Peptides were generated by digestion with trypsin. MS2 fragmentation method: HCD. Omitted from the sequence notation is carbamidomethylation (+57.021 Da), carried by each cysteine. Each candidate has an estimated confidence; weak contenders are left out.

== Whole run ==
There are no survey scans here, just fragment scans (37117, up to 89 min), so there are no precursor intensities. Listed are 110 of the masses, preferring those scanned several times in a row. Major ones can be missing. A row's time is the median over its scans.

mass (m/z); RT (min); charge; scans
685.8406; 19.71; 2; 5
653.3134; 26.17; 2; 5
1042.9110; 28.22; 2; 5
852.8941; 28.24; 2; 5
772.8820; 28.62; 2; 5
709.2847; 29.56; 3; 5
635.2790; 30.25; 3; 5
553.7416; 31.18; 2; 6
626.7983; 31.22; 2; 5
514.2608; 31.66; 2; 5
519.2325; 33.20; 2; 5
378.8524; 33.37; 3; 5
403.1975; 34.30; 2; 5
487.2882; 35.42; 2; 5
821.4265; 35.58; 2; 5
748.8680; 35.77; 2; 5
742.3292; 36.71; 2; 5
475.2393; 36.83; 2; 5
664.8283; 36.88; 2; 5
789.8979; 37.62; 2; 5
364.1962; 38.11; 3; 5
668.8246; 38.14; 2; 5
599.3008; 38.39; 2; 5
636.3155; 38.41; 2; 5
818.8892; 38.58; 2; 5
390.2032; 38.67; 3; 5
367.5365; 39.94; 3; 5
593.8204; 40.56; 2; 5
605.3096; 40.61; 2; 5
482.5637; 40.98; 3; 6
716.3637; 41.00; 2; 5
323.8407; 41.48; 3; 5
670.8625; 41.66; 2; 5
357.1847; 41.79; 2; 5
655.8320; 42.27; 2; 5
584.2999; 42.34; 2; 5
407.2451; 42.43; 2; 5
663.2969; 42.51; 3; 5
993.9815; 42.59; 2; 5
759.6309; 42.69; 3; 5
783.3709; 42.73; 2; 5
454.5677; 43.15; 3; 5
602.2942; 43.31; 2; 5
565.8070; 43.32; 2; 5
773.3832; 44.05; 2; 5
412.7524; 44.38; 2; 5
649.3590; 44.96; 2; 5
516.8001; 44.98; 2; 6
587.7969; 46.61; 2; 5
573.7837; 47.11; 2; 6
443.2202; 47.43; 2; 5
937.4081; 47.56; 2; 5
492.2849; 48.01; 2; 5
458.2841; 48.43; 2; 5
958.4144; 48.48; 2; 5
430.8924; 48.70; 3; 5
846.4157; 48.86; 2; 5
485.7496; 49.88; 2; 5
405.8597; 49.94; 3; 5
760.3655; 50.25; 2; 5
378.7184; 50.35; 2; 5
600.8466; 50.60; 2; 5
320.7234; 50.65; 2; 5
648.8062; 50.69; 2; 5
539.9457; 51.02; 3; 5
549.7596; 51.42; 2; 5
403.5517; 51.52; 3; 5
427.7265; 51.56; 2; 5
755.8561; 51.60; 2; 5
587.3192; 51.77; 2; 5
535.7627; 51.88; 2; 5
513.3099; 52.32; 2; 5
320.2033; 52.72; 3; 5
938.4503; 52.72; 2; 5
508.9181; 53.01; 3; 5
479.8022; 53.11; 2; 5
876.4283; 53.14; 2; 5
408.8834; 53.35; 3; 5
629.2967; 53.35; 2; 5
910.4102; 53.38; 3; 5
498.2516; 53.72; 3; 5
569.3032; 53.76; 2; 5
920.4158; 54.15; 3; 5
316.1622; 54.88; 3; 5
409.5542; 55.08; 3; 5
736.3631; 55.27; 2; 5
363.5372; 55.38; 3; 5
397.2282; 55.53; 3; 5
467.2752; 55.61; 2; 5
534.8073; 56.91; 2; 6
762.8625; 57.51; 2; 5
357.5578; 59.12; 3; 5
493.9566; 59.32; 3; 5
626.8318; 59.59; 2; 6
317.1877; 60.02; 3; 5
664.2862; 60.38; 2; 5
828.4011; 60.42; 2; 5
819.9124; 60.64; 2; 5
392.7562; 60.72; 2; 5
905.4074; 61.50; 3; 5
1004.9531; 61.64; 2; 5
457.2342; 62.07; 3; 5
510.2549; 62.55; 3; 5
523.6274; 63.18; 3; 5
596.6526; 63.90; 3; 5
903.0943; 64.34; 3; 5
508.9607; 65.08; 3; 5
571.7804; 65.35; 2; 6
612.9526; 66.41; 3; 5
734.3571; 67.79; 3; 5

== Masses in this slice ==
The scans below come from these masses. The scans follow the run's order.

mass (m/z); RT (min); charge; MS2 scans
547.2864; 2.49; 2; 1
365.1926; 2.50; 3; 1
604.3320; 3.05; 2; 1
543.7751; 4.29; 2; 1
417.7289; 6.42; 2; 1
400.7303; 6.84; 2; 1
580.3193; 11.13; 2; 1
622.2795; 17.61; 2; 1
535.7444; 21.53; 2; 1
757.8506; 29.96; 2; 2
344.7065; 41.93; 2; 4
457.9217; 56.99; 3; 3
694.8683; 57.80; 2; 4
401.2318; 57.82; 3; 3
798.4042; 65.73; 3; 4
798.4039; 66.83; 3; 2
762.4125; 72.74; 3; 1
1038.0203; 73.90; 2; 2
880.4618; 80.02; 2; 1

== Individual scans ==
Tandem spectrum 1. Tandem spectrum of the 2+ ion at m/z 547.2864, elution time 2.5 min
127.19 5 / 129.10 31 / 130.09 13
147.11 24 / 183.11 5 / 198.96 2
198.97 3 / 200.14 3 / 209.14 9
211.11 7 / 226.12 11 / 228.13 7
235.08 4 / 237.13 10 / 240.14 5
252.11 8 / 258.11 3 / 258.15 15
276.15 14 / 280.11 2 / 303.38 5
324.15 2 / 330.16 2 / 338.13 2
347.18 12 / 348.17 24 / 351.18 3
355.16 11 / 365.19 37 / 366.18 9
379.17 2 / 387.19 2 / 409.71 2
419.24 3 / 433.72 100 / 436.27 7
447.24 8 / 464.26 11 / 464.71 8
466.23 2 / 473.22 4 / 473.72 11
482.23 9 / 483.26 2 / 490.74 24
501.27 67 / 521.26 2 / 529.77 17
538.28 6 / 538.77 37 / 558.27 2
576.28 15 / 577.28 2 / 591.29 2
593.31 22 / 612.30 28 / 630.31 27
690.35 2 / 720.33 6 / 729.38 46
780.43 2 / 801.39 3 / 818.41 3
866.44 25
Ion assignments: 147.11 (y1); 276.15 (y2); 501.27 (y4); 630.31 (y5); 729.38 (y6); 866.44 (y7); 433.72 (y7^2); 490.74 (y8^2); 228.13 (b2); 365.19 (b3); 464.26 (b4); 593.31 (b5); 690.35 (b6); 818.41 (b7); 129.10 (y1-18); 130.09 (y1-17); 258.15 (y2-18); 387.19 (y3-17); 483.26 (y4-18); 612.30 (y5-18); 482.23 (y8-17^2); 211.11 (b2-17); 347.18 (b3-18); 348.17 (b3-17); 447.24 (b4-17); 576.28 (b5-17); 801.39 (b7-17); 200.14 (a2); 436.27 (a4); 538.28 (prec-18^2); 538.77 (prec-17^2); 209.14 (int. HV-28); 226.12 (int. PQ); 237.13 (int. HV); 252.11 (int. NH); 351.18 (int. NHV); 355.16 (int. EPQ); 366.18 (int. HVE)
Interpretation: LNHVEPQEK
Assignment confidence: very high, 99%
Close rivals: none

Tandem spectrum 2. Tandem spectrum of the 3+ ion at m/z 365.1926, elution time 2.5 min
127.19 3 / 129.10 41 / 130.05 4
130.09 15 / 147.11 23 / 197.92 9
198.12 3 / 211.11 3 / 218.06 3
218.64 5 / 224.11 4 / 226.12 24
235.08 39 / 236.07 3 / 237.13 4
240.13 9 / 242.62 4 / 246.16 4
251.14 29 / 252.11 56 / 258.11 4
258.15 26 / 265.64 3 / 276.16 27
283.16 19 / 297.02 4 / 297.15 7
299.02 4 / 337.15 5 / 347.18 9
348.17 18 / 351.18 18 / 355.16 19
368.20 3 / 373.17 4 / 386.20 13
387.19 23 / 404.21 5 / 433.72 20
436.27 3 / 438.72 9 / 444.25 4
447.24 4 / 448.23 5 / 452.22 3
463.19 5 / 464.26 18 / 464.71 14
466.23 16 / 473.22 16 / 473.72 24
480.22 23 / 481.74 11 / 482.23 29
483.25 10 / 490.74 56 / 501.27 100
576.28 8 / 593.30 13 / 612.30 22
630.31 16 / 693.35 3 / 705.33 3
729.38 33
Same neutral mass as scan 1, in a different charge state and at about the same time. The peaks in common include scan 1's b5, y1, y2, y4, y5, y6, y7^2 and y8^2.
Ion assignments: 147.11 (y1); 276.16 (y2); 404.21 (y3); 501.27 (y4); 251.14 (y4^2); 630.31 (y5); 729.38 (y6); 433.72 (y7^2); 490.74 (y8^2); 464.26 (b4); 593.30 (b5); 297.15 (b5^2); 129.10 (y1-18); 130.09 (y1-17); 258.15 (y2-18); 386.20 (y3-18); 387.19 (y3-17); 483.25 (y4-18); 242.62 (y4-17^2); 612.30 (y5-18); 481.74 (y8-18^2); 482.23 (y8-17^2); 211.11 (b2-17); 347.18 (b3-18); 348.17 (b3-17); 447.24 (b4-17); 576.28 (b5-17); 436.27 (a4); 198.12 (int. PQ-28); 224.11 (int. NH-28); 226.12 (int. PQ); 237.13 (int. HV); 252.11 (int. NH); 337.15 (int. EPQ-18); 351.18 (int. NHV); 355.16 (int. EPQ); 480.22 (int. NHVE)
Interpretation: LNHVEPQEK
Assignment confidence: very high, 99%
Close rivals: none

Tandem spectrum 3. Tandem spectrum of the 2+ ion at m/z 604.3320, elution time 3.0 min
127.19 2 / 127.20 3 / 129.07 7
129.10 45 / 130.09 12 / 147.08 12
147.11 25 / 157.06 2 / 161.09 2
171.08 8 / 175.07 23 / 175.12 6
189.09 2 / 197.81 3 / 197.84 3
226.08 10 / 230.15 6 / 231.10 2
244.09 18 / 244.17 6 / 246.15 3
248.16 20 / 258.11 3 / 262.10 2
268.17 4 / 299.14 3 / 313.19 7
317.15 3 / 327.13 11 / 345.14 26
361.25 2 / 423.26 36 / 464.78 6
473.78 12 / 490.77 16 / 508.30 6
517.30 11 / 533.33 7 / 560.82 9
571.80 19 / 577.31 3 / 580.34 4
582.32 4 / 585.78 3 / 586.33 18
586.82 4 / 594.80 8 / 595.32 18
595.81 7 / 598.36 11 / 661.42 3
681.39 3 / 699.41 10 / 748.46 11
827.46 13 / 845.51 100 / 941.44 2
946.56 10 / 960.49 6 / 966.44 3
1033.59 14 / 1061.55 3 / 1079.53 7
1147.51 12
Ion assignments: 147.11 (y1); 248.16 (y2); 361.25 (y3); 533.33 (y5); 661.42 (y6); 748.46 (y7); 845.51 (y8); 423.26 (y8^2); 946.56 (y9); 473.78 (y9^2); 1033.59 (y10); 517.30 (y10^2); 560.82 (y11^2); 175.07 (b2); 262.10 (b3); 960.49 (b10); 1061.55 (b11); 129.10 (y1-18); 130.09 (y1-17); 230.15 (y2-18); 464.78 (y9-18^2); 508.30 (y10-18^2); 157.06 (b2-18); 244.09 (b3-18); 345.14 (b4-18); 147.08 (a2); 595.32 (prec-18^2); 595.81 (prec-17^2); 161.09 (int. ST-28); 171.08 (int. ST-18); 189.09 (int. ST); 313.19 (int. PSK); 598.36 (int. PSKATL)
Interpretation: SSSTPSKATLTK
Assignment confidence: very high, 99%
Close rivals: none

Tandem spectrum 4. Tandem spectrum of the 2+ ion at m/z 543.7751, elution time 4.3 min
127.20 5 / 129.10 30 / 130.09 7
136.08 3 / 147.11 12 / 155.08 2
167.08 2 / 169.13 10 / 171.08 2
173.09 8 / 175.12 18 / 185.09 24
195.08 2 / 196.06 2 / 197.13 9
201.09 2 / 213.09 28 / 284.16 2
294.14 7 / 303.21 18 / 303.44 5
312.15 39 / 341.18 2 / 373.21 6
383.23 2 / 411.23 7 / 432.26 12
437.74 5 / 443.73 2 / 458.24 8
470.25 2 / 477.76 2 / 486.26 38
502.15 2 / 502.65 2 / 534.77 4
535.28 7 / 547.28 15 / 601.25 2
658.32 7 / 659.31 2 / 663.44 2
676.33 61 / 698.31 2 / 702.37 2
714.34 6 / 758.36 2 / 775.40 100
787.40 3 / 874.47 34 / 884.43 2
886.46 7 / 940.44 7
Ion assignments: 175.12 (y1); 303.21 (y2); 432.26 (y3); 547.28 (y4); 676.33 (y5); 775.40 (y6); 874.47 (y7); 437.74 (y7^2); 486.26 (y8^2); 213.09 (b2); 312.15 (b3); 411.23 (b4); 658.32 (y5-18); 758.36 (y6-17); 195.08 (b2-18); 294.14 (b3-18); 185.09 (a2); 284.16 (a3); 383.23 (a4); 534.77 (prec-18^2); 169.13 (int. PV-28); 197.13 (int. PV)
Interpretation: DPVVEDEKR
Assignment confidence: very high, 99%
Close rivals: none

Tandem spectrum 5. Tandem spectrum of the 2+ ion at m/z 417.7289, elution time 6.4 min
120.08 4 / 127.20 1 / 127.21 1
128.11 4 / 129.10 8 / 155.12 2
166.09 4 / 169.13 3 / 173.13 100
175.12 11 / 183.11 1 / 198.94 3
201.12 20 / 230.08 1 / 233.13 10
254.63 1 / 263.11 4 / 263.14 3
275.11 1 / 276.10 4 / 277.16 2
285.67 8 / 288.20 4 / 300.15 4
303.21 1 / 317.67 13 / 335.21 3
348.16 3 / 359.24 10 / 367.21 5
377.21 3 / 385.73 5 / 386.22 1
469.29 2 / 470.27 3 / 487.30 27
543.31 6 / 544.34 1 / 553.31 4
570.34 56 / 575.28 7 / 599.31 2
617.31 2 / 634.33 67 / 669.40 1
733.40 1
Ion assignments: 175.12 (y1); 288.20 (y2); 359.24 (y3); 487.30 (y4); 634.33 (y5); 317.67 (y5^2); 733.40 (y6); 367.21 (y6^2); 201.12 (b2); 348.16 (b3); 469.29 (y4-18); 470.27 (y4-17); 570.34 (y5-64); 617.31 (y5-17); 285.67 (y5-64^2); 669.40 (y6-64); 335.21 (y6-64^2); 183.11 (b2-18); 173.13 (a2); 385.73 (prec-64^2); 276.10 (int. M[+15.9949]Q)
Interpretation: TVM[+15.9949]QALR
Assignment confidence: high, 95%
Close rivals: none

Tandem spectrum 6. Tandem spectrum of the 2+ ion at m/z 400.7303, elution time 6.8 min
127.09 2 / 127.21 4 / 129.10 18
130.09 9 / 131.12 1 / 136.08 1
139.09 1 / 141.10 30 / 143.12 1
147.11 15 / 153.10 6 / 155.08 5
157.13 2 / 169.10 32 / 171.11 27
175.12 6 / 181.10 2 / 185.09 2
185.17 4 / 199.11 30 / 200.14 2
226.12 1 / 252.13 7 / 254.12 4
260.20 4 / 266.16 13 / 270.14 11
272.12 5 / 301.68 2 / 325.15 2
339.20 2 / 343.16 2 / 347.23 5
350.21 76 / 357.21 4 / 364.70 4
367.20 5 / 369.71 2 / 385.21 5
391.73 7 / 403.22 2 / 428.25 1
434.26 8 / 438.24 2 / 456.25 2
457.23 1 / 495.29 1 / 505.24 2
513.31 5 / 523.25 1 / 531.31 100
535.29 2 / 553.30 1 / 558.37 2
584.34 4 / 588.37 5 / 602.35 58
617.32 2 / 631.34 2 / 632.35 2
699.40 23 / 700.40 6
Ion assignments: 147.11 (y1); 260.20 (y2); 347.23 (y3); 434.26 (y4); 531.31 (y5); 266.16 (y5^2); 602.35 (y6); 301.68 (y6^2); 699.40 (y7); 350.21 (y7^2); 199.11 (b2); 270.14 (b3); 367.20 (b4); 129.10 (y1-18); 130.09 (y1-17); 513.31 (y5-18); 584.34 (y6-18); 181.10 (b2-18); 252.13 (b3-18); 523.25 (b6-18); 171.11 (a2); 339.20 (a4); 391.73 (prec-18^2); 141.10 (int. PA-28); 169.10 (int. PA); 185.09 (int. PS); 254.12 (int. PSS-18); 272.12 (int. PSS); 343.16 (int. APSS); 385.21 (int. PSSI); 553.30 (int. PAPSSI)
Interpretation: TPAPSSIK
Assignment confidence: very high, 99%
Close rivals: none

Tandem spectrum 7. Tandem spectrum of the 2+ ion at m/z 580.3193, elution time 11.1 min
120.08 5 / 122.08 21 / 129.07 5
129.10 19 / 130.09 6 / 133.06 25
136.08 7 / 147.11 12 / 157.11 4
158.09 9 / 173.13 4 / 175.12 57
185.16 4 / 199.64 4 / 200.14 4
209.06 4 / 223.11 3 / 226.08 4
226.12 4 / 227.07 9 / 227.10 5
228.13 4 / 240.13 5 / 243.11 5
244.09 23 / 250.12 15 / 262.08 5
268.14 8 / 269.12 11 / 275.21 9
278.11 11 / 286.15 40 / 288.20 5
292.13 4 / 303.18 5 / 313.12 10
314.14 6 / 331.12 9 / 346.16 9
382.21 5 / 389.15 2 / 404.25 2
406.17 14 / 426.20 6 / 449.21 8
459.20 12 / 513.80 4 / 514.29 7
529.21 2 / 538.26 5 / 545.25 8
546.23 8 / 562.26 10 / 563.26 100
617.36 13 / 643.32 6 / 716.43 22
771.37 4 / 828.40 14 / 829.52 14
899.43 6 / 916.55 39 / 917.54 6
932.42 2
Ion assignments: 147.11 (y1); 275.21 (y2); 404.25 (y3); 617.36 (y5); 716.43 (y6); 829.52 (y7); 916.55 (y8); 244.09 (b2); 331.12 (b3); 129.10 (y1-18); 130.09 (y1-17); 513.80 (y9-18^2); 514.29 (y9-17^2); 226.08 (b2-18); 227.07 (b2-17); 313.12 (b3-18); 426.20 (b4-18)
Interpretation: DQSLVNVEKK
Assignment confidence: very high, 99%
Close rivals: none

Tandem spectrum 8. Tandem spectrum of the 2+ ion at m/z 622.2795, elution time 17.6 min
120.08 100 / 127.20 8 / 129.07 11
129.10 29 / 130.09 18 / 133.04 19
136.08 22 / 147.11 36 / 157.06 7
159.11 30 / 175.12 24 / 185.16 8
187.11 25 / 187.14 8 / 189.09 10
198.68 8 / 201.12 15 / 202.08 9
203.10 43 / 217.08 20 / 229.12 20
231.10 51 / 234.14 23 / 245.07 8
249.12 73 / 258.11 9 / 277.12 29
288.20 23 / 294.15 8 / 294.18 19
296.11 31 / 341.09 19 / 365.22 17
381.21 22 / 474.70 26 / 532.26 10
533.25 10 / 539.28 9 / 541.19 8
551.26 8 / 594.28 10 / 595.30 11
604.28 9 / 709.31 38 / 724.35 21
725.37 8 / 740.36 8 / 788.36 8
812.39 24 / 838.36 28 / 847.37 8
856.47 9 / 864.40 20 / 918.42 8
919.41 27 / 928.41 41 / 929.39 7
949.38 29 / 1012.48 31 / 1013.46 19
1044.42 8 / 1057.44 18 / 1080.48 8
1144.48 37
Ion assignments: 147.11 (y1); 234.14 (y2); 381.21 (y3); 595.30 (y5); 724.35 (y6); 928.41 (y8); 1057.44 (y9); 1144.48 (y10); 187.11 (b2); 129.10 (y1-18); 130.09 (y1-17); 1080.48 (y10-64); 159.11 (a2); 120.08 (imm(F))
Interpretation: VSEGM[+15.9949]EDVFSK
Assignment confidence: very high, 99%
Close rivals: none

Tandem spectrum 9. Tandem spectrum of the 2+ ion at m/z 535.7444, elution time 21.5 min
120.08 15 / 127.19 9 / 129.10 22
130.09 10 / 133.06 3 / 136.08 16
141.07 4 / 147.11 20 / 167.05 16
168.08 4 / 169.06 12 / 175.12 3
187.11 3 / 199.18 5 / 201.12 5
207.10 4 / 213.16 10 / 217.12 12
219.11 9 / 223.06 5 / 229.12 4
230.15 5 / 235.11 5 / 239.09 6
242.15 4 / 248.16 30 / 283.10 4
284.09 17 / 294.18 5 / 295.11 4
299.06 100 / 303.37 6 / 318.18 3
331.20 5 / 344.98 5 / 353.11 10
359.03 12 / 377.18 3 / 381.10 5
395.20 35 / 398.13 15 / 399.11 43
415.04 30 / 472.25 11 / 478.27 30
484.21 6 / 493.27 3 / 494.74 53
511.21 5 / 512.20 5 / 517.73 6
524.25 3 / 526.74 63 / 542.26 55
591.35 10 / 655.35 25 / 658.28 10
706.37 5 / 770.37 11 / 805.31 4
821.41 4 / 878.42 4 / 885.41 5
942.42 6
Ion assignments: 147.11 (y1); 248.16 (y2); 395.20 (y3); 542.26 (y4); 655.35 (y5); 770.37 (y6); 885.41 (y7); 942.42 (y8); 129.10 (y1-18); 130.09 (y1-17); 230.15 (y2-18); 331.20 (y3-64); 377.18 (y3-18); 478.27 (y4-64); 524.25 (y4-18); 591.35 (y5-64); 706.37 (y6-64); 821.41 (y7-64); 878.42 (y8-64); 168.08 (b2-18); 169.06 (b2-17); 283.10 (b3-18); 284.09 (b3-17); 398.13 (b4-18); 399.11 (b4-17); 511.21 (b5-18); 512.20 (b5-17); 658.28 (b6-18); 805.31 (b7-18); 526.74 (prec-18^2); 201.12 (int. DL-28); 229.12 (int. DL); 120.08 (imm(F))
Interpretation: QGDDLFM[+15.9949]TK
Assignment confidence: very high, 99%
Close rivals: none

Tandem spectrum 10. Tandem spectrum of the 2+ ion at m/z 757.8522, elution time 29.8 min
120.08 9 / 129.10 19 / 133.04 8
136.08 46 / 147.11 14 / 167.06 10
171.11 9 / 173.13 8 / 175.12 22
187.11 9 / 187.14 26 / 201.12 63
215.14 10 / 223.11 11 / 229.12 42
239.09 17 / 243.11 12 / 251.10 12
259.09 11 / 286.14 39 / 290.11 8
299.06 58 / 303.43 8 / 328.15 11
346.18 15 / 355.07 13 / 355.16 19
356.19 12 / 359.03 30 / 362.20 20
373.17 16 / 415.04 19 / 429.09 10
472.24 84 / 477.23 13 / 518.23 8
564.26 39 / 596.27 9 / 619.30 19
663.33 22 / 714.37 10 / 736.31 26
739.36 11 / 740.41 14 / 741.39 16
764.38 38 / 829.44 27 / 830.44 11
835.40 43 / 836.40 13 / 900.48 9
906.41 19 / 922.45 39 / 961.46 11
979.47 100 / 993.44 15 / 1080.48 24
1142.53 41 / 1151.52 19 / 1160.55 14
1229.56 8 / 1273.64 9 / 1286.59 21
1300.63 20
Ion assignments: 147.11 (y1); 564.26 (y5); 736.31 (y7); 906.41 (y9); 993.44 (y10); 1080.48 (y11); 1151.52 (y12); 251.10 (b2); 129.10 (y1-18); 346.18 (b3-18); 223.11 (a2); 136.08 (imm(Y))
Interpretation: YSIASSAVGDDQSSK
Assignment confidence: very high, 99%
Close rivals: none

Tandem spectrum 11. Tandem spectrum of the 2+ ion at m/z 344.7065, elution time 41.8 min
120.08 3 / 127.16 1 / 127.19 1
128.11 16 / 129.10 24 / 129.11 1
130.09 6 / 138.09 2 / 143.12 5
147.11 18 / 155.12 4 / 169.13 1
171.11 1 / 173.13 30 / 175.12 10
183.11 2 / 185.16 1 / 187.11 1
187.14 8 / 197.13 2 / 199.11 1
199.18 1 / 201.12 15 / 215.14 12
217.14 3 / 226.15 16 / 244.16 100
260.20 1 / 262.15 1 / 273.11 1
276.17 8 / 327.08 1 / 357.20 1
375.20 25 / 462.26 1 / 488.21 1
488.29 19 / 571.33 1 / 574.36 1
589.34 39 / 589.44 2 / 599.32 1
Ion assignments: no ion series assigned
Interpretation: none found

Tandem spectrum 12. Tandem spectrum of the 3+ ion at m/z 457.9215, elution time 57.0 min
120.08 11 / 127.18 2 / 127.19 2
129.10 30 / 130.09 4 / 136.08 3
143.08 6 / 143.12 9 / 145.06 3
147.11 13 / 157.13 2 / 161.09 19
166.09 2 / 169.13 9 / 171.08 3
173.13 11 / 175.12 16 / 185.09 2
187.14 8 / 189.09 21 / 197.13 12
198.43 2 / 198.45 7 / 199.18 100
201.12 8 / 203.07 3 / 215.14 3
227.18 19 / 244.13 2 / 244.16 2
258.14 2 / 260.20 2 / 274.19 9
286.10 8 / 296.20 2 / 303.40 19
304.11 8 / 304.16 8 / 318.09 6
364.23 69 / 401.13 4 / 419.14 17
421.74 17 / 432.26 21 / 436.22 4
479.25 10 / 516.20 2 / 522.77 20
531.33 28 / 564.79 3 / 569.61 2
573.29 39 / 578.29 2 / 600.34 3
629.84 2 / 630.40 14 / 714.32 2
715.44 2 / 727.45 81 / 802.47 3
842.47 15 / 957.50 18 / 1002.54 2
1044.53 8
Ion assignments: 175.12 (y1); 304.16 (y2); 432.26 (y3); 531.33 (y4); 630.40 (y5); 727.45 (y6); 364.23 (y6^2); 842.47 (y7); 421.74 (y7^2); 957.50 (y8); 479.25 (y8^2); 1044.53 (y9); 522.77 (y9^2); 573.29 (y10^2); 629.84 (y11^2); 227.18 (b2); 199.18 (a2); 161.09 (int. TS-28); 169.13 (int. PV-28); 171.08 (int. TS-18); 187.14 (int. IT-28); 189.09 (int. TS); 197.13 (int. PV); 203.07 (int. SD); 215.14 (int. IT); 258.14 (int. KE); 286.10 (int. TSD-18); 296.20 (int. PVV); 304.11 (int. TSD); 318.09 (int. SDD); 419.14 (int. TSDD)
Interpretation: LITSDDPVVKER
Assignment confidence: very high, 99%
Close rivals: none

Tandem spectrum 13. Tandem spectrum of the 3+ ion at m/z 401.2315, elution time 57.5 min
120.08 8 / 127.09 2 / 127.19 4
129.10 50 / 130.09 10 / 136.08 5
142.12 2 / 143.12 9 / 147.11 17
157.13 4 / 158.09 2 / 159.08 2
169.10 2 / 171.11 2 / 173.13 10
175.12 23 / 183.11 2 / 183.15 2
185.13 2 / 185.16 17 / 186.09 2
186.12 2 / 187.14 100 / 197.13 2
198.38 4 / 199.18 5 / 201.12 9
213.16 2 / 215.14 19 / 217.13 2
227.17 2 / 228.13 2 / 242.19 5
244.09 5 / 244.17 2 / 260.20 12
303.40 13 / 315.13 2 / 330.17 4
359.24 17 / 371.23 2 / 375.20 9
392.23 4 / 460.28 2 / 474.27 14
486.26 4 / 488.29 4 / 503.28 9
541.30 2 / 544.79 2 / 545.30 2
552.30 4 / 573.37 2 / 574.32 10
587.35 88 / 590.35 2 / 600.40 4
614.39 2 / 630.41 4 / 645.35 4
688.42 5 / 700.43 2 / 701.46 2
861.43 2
Ion assignments: 147.11 (y1); 260.20 (y2); 503.28 (y4); 574.32 (y5); 645.35 (y6); 861.43 (y8); 544.79 (y10^2); 242.19 (b2); 129.10 (y1-18); 130.09 (y1-17); 371.23 (y3-18); 486.26 (y4-17); 545.30 (y10^2 iso1)
Interpretation: IKVSEAANELK
Assignment confidence: high, 90%
Close rivals: none

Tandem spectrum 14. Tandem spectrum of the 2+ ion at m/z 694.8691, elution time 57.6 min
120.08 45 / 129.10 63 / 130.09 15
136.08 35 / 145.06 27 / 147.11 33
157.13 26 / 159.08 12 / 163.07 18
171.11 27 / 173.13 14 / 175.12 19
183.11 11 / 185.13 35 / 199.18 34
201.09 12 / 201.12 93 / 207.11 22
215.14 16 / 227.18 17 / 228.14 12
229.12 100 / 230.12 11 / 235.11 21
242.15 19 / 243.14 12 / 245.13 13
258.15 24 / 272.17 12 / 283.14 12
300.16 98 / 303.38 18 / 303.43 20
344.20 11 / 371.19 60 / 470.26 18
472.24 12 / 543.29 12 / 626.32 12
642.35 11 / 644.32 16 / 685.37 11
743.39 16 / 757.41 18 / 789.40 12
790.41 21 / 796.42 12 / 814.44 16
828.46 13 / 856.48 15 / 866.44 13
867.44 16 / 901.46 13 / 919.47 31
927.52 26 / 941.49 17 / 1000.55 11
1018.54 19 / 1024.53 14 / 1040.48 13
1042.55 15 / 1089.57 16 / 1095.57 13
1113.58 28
Ion assignments: 163.07 (y2); 919.47 (y9); 1018.54 (y10); 1089.57 (y11); 229.12 (b2); 300.16 (b3); 371.19 (b4); 470.26 (b5); 941.49 (b9); 1042.55 (b10); 1113.58 (b11); 642.35 (b13^2); 145.06 (y2-18); 258.15 (y3-18); 901.46 (y9-18); 1024.53 (b10-18); 1095.57 (b11-18); 201.12 (a2); 157.13 (int. LA-28); 171.11 (int. AV); 185.13 (int. LA); 242.15 (int. AAV)
Interpretation: DLAAVEDKVTALGS
Assignment confidence: very high, 99%
Close rivals: none

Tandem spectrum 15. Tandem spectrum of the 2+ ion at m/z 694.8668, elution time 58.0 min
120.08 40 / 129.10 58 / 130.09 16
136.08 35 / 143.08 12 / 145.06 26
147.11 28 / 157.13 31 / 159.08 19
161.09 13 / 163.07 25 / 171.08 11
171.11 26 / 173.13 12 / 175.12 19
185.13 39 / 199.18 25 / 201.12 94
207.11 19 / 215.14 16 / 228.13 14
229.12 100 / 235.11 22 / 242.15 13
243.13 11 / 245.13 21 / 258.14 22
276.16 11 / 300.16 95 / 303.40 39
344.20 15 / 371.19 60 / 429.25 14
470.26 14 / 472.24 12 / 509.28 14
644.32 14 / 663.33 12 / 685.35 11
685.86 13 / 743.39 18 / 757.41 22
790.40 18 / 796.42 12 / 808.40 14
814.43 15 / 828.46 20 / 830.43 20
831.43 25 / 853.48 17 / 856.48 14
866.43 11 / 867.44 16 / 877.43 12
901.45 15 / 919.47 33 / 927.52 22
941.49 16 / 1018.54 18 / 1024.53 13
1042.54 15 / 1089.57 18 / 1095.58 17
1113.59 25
The same precursor as scan 14 and at about the same time. The peaks in common include scan 14's b5, b9, b10, b11, y2, y9, y10 and y11.
Ion assignments: 163.07 (y2); 276.16 (y3); 919.47 (y9); 1018.54 (y10); 1089.57 (y11); 229.12 (b2); 300.16 (b3); 371.19 (b4); 470.26 (b5); 941.49 (b9); 1042.54 (b10); 1113.59 (b11); 145.06 (y2-18); 258.14 (y3-18); 1024.53 (b10-18); 1095.58 (b11-18); 201.12 (a2); 685.86 (prec-18^2); 143.08 (int. AA); 157.13 (int. LA-28); 171.11 (int. AV); 185.13 (int. LA); 242.15 (int. AAV); 472.24 (int. VEDK)
Interpretation: DLAAVEDKVTALGS
Assignment confidence: very high, 99%
Close rivals: none

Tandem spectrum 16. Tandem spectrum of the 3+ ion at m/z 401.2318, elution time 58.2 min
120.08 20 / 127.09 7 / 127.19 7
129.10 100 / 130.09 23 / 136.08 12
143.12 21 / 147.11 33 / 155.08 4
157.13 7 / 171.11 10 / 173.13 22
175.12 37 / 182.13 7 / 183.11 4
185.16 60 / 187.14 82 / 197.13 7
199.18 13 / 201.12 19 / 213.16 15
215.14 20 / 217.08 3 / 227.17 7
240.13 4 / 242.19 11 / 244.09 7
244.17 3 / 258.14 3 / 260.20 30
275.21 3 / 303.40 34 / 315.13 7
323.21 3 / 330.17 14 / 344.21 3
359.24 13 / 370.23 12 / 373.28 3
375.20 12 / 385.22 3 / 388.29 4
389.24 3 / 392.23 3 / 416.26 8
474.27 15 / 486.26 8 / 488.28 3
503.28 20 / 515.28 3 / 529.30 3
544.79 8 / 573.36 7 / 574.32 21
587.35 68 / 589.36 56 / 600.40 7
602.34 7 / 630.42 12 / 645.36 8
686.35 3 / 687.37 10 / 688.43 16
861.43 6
The same precursor as scan 13. The peaks in common include that scan's b2, y1, y2, y4, y5, y6, y8 and y10^2.
Ion assignments: 147.11 (y1); 260.20 (y2); 389.24 (y3); 503.28 (y4); 574.32 (y5); 645.36 (y6); 861.43 (y8); 544.79 (y10^2); 242.19 (b2); 129.10 (y1-18); 130.09 (y1-17); 486.26 (y4-17)
Interpretation: IKVSEAANELK
Assignment confidence: very high, 99%
Close rivals: none

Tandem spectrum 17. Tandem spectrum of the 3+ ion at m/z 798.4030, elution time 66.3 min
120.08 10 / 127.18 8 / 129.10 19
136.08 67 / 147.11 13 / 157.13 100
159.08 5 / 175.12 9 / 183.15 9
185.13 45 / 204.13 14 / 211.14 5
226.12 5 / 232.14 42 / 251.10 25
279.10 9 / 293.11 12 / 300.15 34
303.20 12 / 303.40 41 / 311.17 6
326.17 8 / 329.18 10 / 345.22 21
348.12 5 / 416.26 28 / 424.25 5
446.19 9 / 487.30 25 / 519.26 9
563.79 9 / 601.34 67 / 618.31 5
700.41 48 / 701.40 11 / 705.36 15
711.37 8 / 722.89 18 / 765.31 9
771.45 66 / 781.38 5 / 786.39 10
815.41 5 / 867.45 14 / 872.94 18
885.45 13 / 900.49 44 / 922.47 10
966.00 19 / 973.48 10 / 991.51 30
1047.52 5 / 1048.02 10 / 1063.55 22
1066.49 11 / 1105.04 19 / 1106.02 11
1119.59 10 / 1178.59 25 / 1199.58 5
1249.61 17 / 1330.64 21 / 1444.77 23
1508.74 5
Ion assignments: no ion series assigned
Interpretation: unidentified

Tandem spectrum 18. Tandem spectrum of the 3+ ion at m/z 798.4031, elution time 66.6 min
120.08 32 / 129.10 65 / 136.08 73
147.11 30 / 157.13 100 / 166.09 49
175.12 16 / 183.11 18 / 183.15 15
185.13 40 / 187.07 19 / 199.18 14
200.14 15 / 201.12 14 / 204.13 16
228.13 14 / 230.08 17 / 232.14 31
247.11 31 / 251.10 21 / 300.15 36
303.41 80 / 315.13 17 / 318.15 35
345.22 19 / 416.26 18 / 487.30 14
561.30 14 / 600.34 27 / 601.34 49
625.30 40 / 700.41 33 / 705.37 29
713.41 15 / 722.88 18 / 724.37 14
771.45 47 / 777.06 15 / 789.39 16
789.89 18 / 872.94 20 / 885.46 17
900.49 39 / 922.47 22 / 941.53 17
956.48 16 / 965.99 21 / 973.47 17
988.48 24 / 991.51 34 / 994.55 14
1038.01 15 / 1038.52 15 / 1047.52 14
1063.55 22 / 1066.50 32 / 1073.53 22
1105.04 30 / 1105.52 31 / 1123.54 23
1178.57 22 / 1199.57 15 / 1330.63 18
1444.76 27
Ion assignments: no ion series assigned
Interpretation: unassigned

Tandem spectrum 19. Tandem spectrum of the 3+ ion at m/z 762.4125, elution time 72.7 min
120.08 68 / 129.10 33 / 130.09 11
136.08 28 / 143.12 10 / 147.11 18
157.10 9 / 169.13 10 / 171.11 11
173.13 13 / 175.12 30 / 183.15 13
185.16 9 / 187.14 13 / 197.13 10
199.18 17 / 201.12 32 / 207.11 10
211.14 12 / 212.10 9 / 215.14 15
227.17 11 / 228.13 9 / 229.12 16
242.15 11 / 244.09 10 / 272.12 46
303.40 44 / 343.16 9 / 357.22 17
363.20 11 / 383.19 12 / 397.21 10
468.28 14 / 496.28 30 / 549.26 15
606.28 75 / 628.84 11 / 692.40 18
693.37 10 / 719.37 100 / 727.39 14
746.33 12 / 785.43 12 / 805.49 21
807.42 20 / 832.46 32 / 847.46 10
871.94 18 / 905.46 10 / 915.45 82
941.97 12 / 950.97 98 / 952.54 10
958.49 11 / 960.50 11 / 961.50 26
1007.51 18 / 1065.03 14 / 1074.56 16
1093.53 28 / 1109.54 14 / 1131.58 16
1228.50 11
Ion assignments: 175.12 (y1); 363.20 (y3); 549.26 (y5); 606.28 (y6); 719.37 (y7); 832.46 (y8); 960.50 (y9); 1074.56 (y10); 1131.58 (y11); 211.14 (b2); 397.21 (b4); 496.28 (b5); 692.40 (b7); 805.49 (b8); 952.54 (b9); 183.15 (a2); 468.28 (a5); 228.13 (int. LGG); 244.09 (int. GGE); 383.19 (int. PEGV); 120.08 (imm(F))
Interpretation: LPEGVPVLFTTGNQILGGESTR
Assignment confidence: very high, 99%
Close rivals: none

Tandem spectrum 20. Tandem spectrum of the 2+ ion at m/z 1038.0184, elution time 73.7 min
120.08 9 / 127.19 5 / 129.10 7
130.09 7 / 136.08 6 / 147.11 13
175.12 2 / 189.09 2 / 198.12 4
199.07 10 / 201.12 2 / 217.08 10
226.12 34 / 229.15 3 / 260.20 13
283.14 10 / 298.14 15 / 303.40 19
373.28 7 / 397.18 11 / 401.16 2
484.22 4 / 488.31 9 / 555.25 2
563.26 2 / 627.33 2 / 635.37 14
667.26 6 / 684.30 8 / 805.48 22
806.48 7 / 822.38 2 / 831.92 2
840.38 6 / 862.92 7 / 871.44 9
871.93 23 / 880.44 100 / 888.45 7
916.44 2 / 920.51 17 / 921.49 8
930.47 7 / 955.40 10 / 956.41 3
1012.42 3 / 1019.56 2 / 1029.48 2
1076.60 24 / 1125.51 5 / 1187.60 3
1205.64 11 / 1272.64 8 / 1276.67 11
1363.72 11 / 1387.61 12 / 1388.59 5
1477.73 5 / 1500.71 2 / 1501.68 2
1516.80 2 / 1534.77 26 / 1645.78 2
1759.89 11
Ion assignments: 147.11 (y1); 260.20 (y2); 373.28 (y3); 488.31 (y4); 635.37 (y5); 805.48 (y7); 920.51 (y8); 1019.56 (y9); 1076.60 (y10); 1205.64 (y11); 1276.67 (y12); 1363.72 (y13); 1534.77 (y15); 831.92 (y16^2); 1759.89 (y17); 880.44 (y17^2); 217.08 (b2); 129.10 (y1-18); 130.09 (y1-17); 1645.78 (y16-17); 871.44 (y17-18^2); 871.93 (y17-17^2); 199.07 (b2-18); 298.14 (b3-18); 189.09 (a2); 198.12 (int. PQ-28); 201.12 (int. TV); 226.12 (int. PQ); 283.14 (int. PQG); 397.18 (int. PQGN); 484.22 (int. PQGNS); 555.25 (int. PQGNSA); 120.08 (imm(F))
Interpretation: DTVPQGNSAEGVDGIFDIIK
Assignment confidence: very high, 99%
Close rivals: none

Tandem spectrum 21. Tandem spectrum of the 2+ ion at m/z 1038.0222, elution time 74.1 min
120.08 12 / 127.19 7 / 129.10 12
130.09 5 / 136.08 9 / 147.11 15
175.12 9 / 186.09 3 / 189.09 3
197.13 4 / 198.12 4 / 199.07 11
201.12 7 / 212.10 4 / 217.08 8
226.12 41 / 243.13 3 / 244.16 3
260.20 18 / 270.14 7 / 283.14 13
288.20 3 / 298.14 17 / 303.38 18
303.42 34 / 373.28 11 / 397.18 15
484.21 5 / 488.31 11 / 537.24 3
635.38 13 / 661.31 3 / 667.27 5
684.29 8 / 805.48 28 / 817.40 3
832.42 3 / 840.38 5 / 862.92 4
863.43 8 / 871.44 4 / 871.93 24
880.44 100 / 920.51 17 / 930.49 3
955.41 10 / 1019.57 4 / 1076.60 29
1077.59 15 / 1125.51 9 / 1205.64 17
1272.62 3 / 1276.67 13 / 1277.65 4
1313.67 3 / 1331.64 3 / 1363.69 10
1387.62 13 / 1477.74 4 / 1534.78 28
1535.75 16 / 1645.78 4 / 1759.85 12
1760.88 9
The same precursor as scan 20 and at about the same time. Shared peaks include that scan's y8, y9, y10, y11, y12, y13, y15 and y17^2.
Ion assignments: 147.11 (y1); 260.20 (y2); 373.28 (y3); 488.31 (y4); 635.38 (y5); 805.48 (y7); 920.51 (y8); 1019.57 (y9); 1076.60 (y10); 1205.64 (y11); 1276.67 (y12); 1363.69 (y13); 1477.74 (y14); 1534.78 (y15); 880.44 (y17^2); 217.08 (b2); 129.10 (y1-18); 130.09 (y1-17); 1645.78 (y16-17); 871.44 (y17-18^2); 871.93 (y17-17^2); 199.07 (b2-18); 298.14 (b3-18); 189.09 (a2); 186.09 (int. QG); 197.13 (int. VP); 198.12 (int. PQ-28); 201.12 (int. TV); 226.12 (int. PQ); 283.14 (int. PQG); 397.18 (int. PQGN); 484.21 (int. PQGNS); 120.08 (imm(F))
Interpretation: DTVPQGNSAEGVDGIFDIIK
Assignment confidence: very high, 99%
Close rivals: none

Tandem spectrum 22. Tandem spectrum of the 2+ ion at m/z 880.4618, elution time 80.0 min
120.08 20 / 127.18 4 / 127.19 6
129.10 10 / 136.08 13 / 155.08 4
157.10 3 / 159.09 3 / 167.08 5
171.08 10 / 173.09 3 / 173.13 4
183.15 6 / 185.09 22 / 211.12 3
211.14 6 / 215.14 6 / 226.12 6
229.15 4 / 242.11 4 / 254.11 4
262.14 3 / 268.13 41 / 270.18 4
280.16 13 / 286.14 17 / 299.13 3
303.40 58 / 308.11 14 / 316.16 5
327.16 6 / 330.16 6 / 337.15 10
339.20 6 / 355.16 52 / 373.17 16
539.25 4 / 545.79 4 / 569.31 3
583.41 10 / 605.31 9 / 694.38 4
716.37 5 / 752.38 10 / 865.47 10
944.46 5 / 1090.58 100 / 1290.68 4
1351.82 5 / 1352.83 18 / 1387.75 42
Ion assignments: 262.14 (y2); 605.31 (y5); 752.38 (y6); 865.47 (y7); 1090.58 (y9); 545.79 (y9^2); 1290.68 (y11); 1387.75 (y12); 694.38 (y12^2); 185.09 (b2); 286.14 (b3); 373.17 (b4); 129.10 (y1-18); 167.08 (b2-18); 268.13 (b3-18); 355.16 (b4-18); 539.25 (b6-18); 157.10 (a2); 155.08 (int. AT-18); 173.09 (int. AT); 183.15 (int. IP-28); 211.14 (int. IP); 226.12 (int. PQ); 339.20 (int. IPQ); 120.08 (imm(F))
Interpretation: [+42.0106]-AATSPSIPQLFTELDK
Assignment confidence: very high, 99%
Close rivals: none

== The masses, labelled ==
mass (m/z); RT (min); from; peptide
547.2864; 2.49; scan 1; LNHVEPQEK
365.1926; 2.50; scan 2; LNHVEPQEK
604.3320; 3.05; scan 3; SSSTPSKATLTK
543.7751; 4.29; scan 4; DPVVEDEKR
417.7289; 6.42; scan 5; TVM[+15.9949]QALR
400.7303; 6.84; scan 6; TPAPSSIK
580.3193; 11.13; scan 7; DQSLVNVEKK
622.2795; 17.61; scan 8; VSEGM[+15.9949]EDVFSK
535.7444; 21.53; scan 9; QGDDLFM[+15.9949]TK
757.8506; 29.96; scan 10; YSIASSAVGDDQSSK
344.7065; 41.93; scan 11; unknown
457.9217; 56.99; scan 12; LITSDDPVVKER
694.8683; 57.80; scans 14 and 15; DLAAVEDKVTALGS
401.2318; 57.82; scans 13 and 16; IKVSEAANELK
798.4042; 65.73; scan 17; unknown
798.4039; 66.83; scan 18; unknown
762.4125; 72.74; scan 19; LPEGVPVLFTTGNQILGGESTR
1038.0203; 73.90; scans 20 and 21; DTVPQGNSAEGVDGIFDIIK
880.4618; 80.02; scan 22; [+42.0106]-AATSPSIPQLFTELDK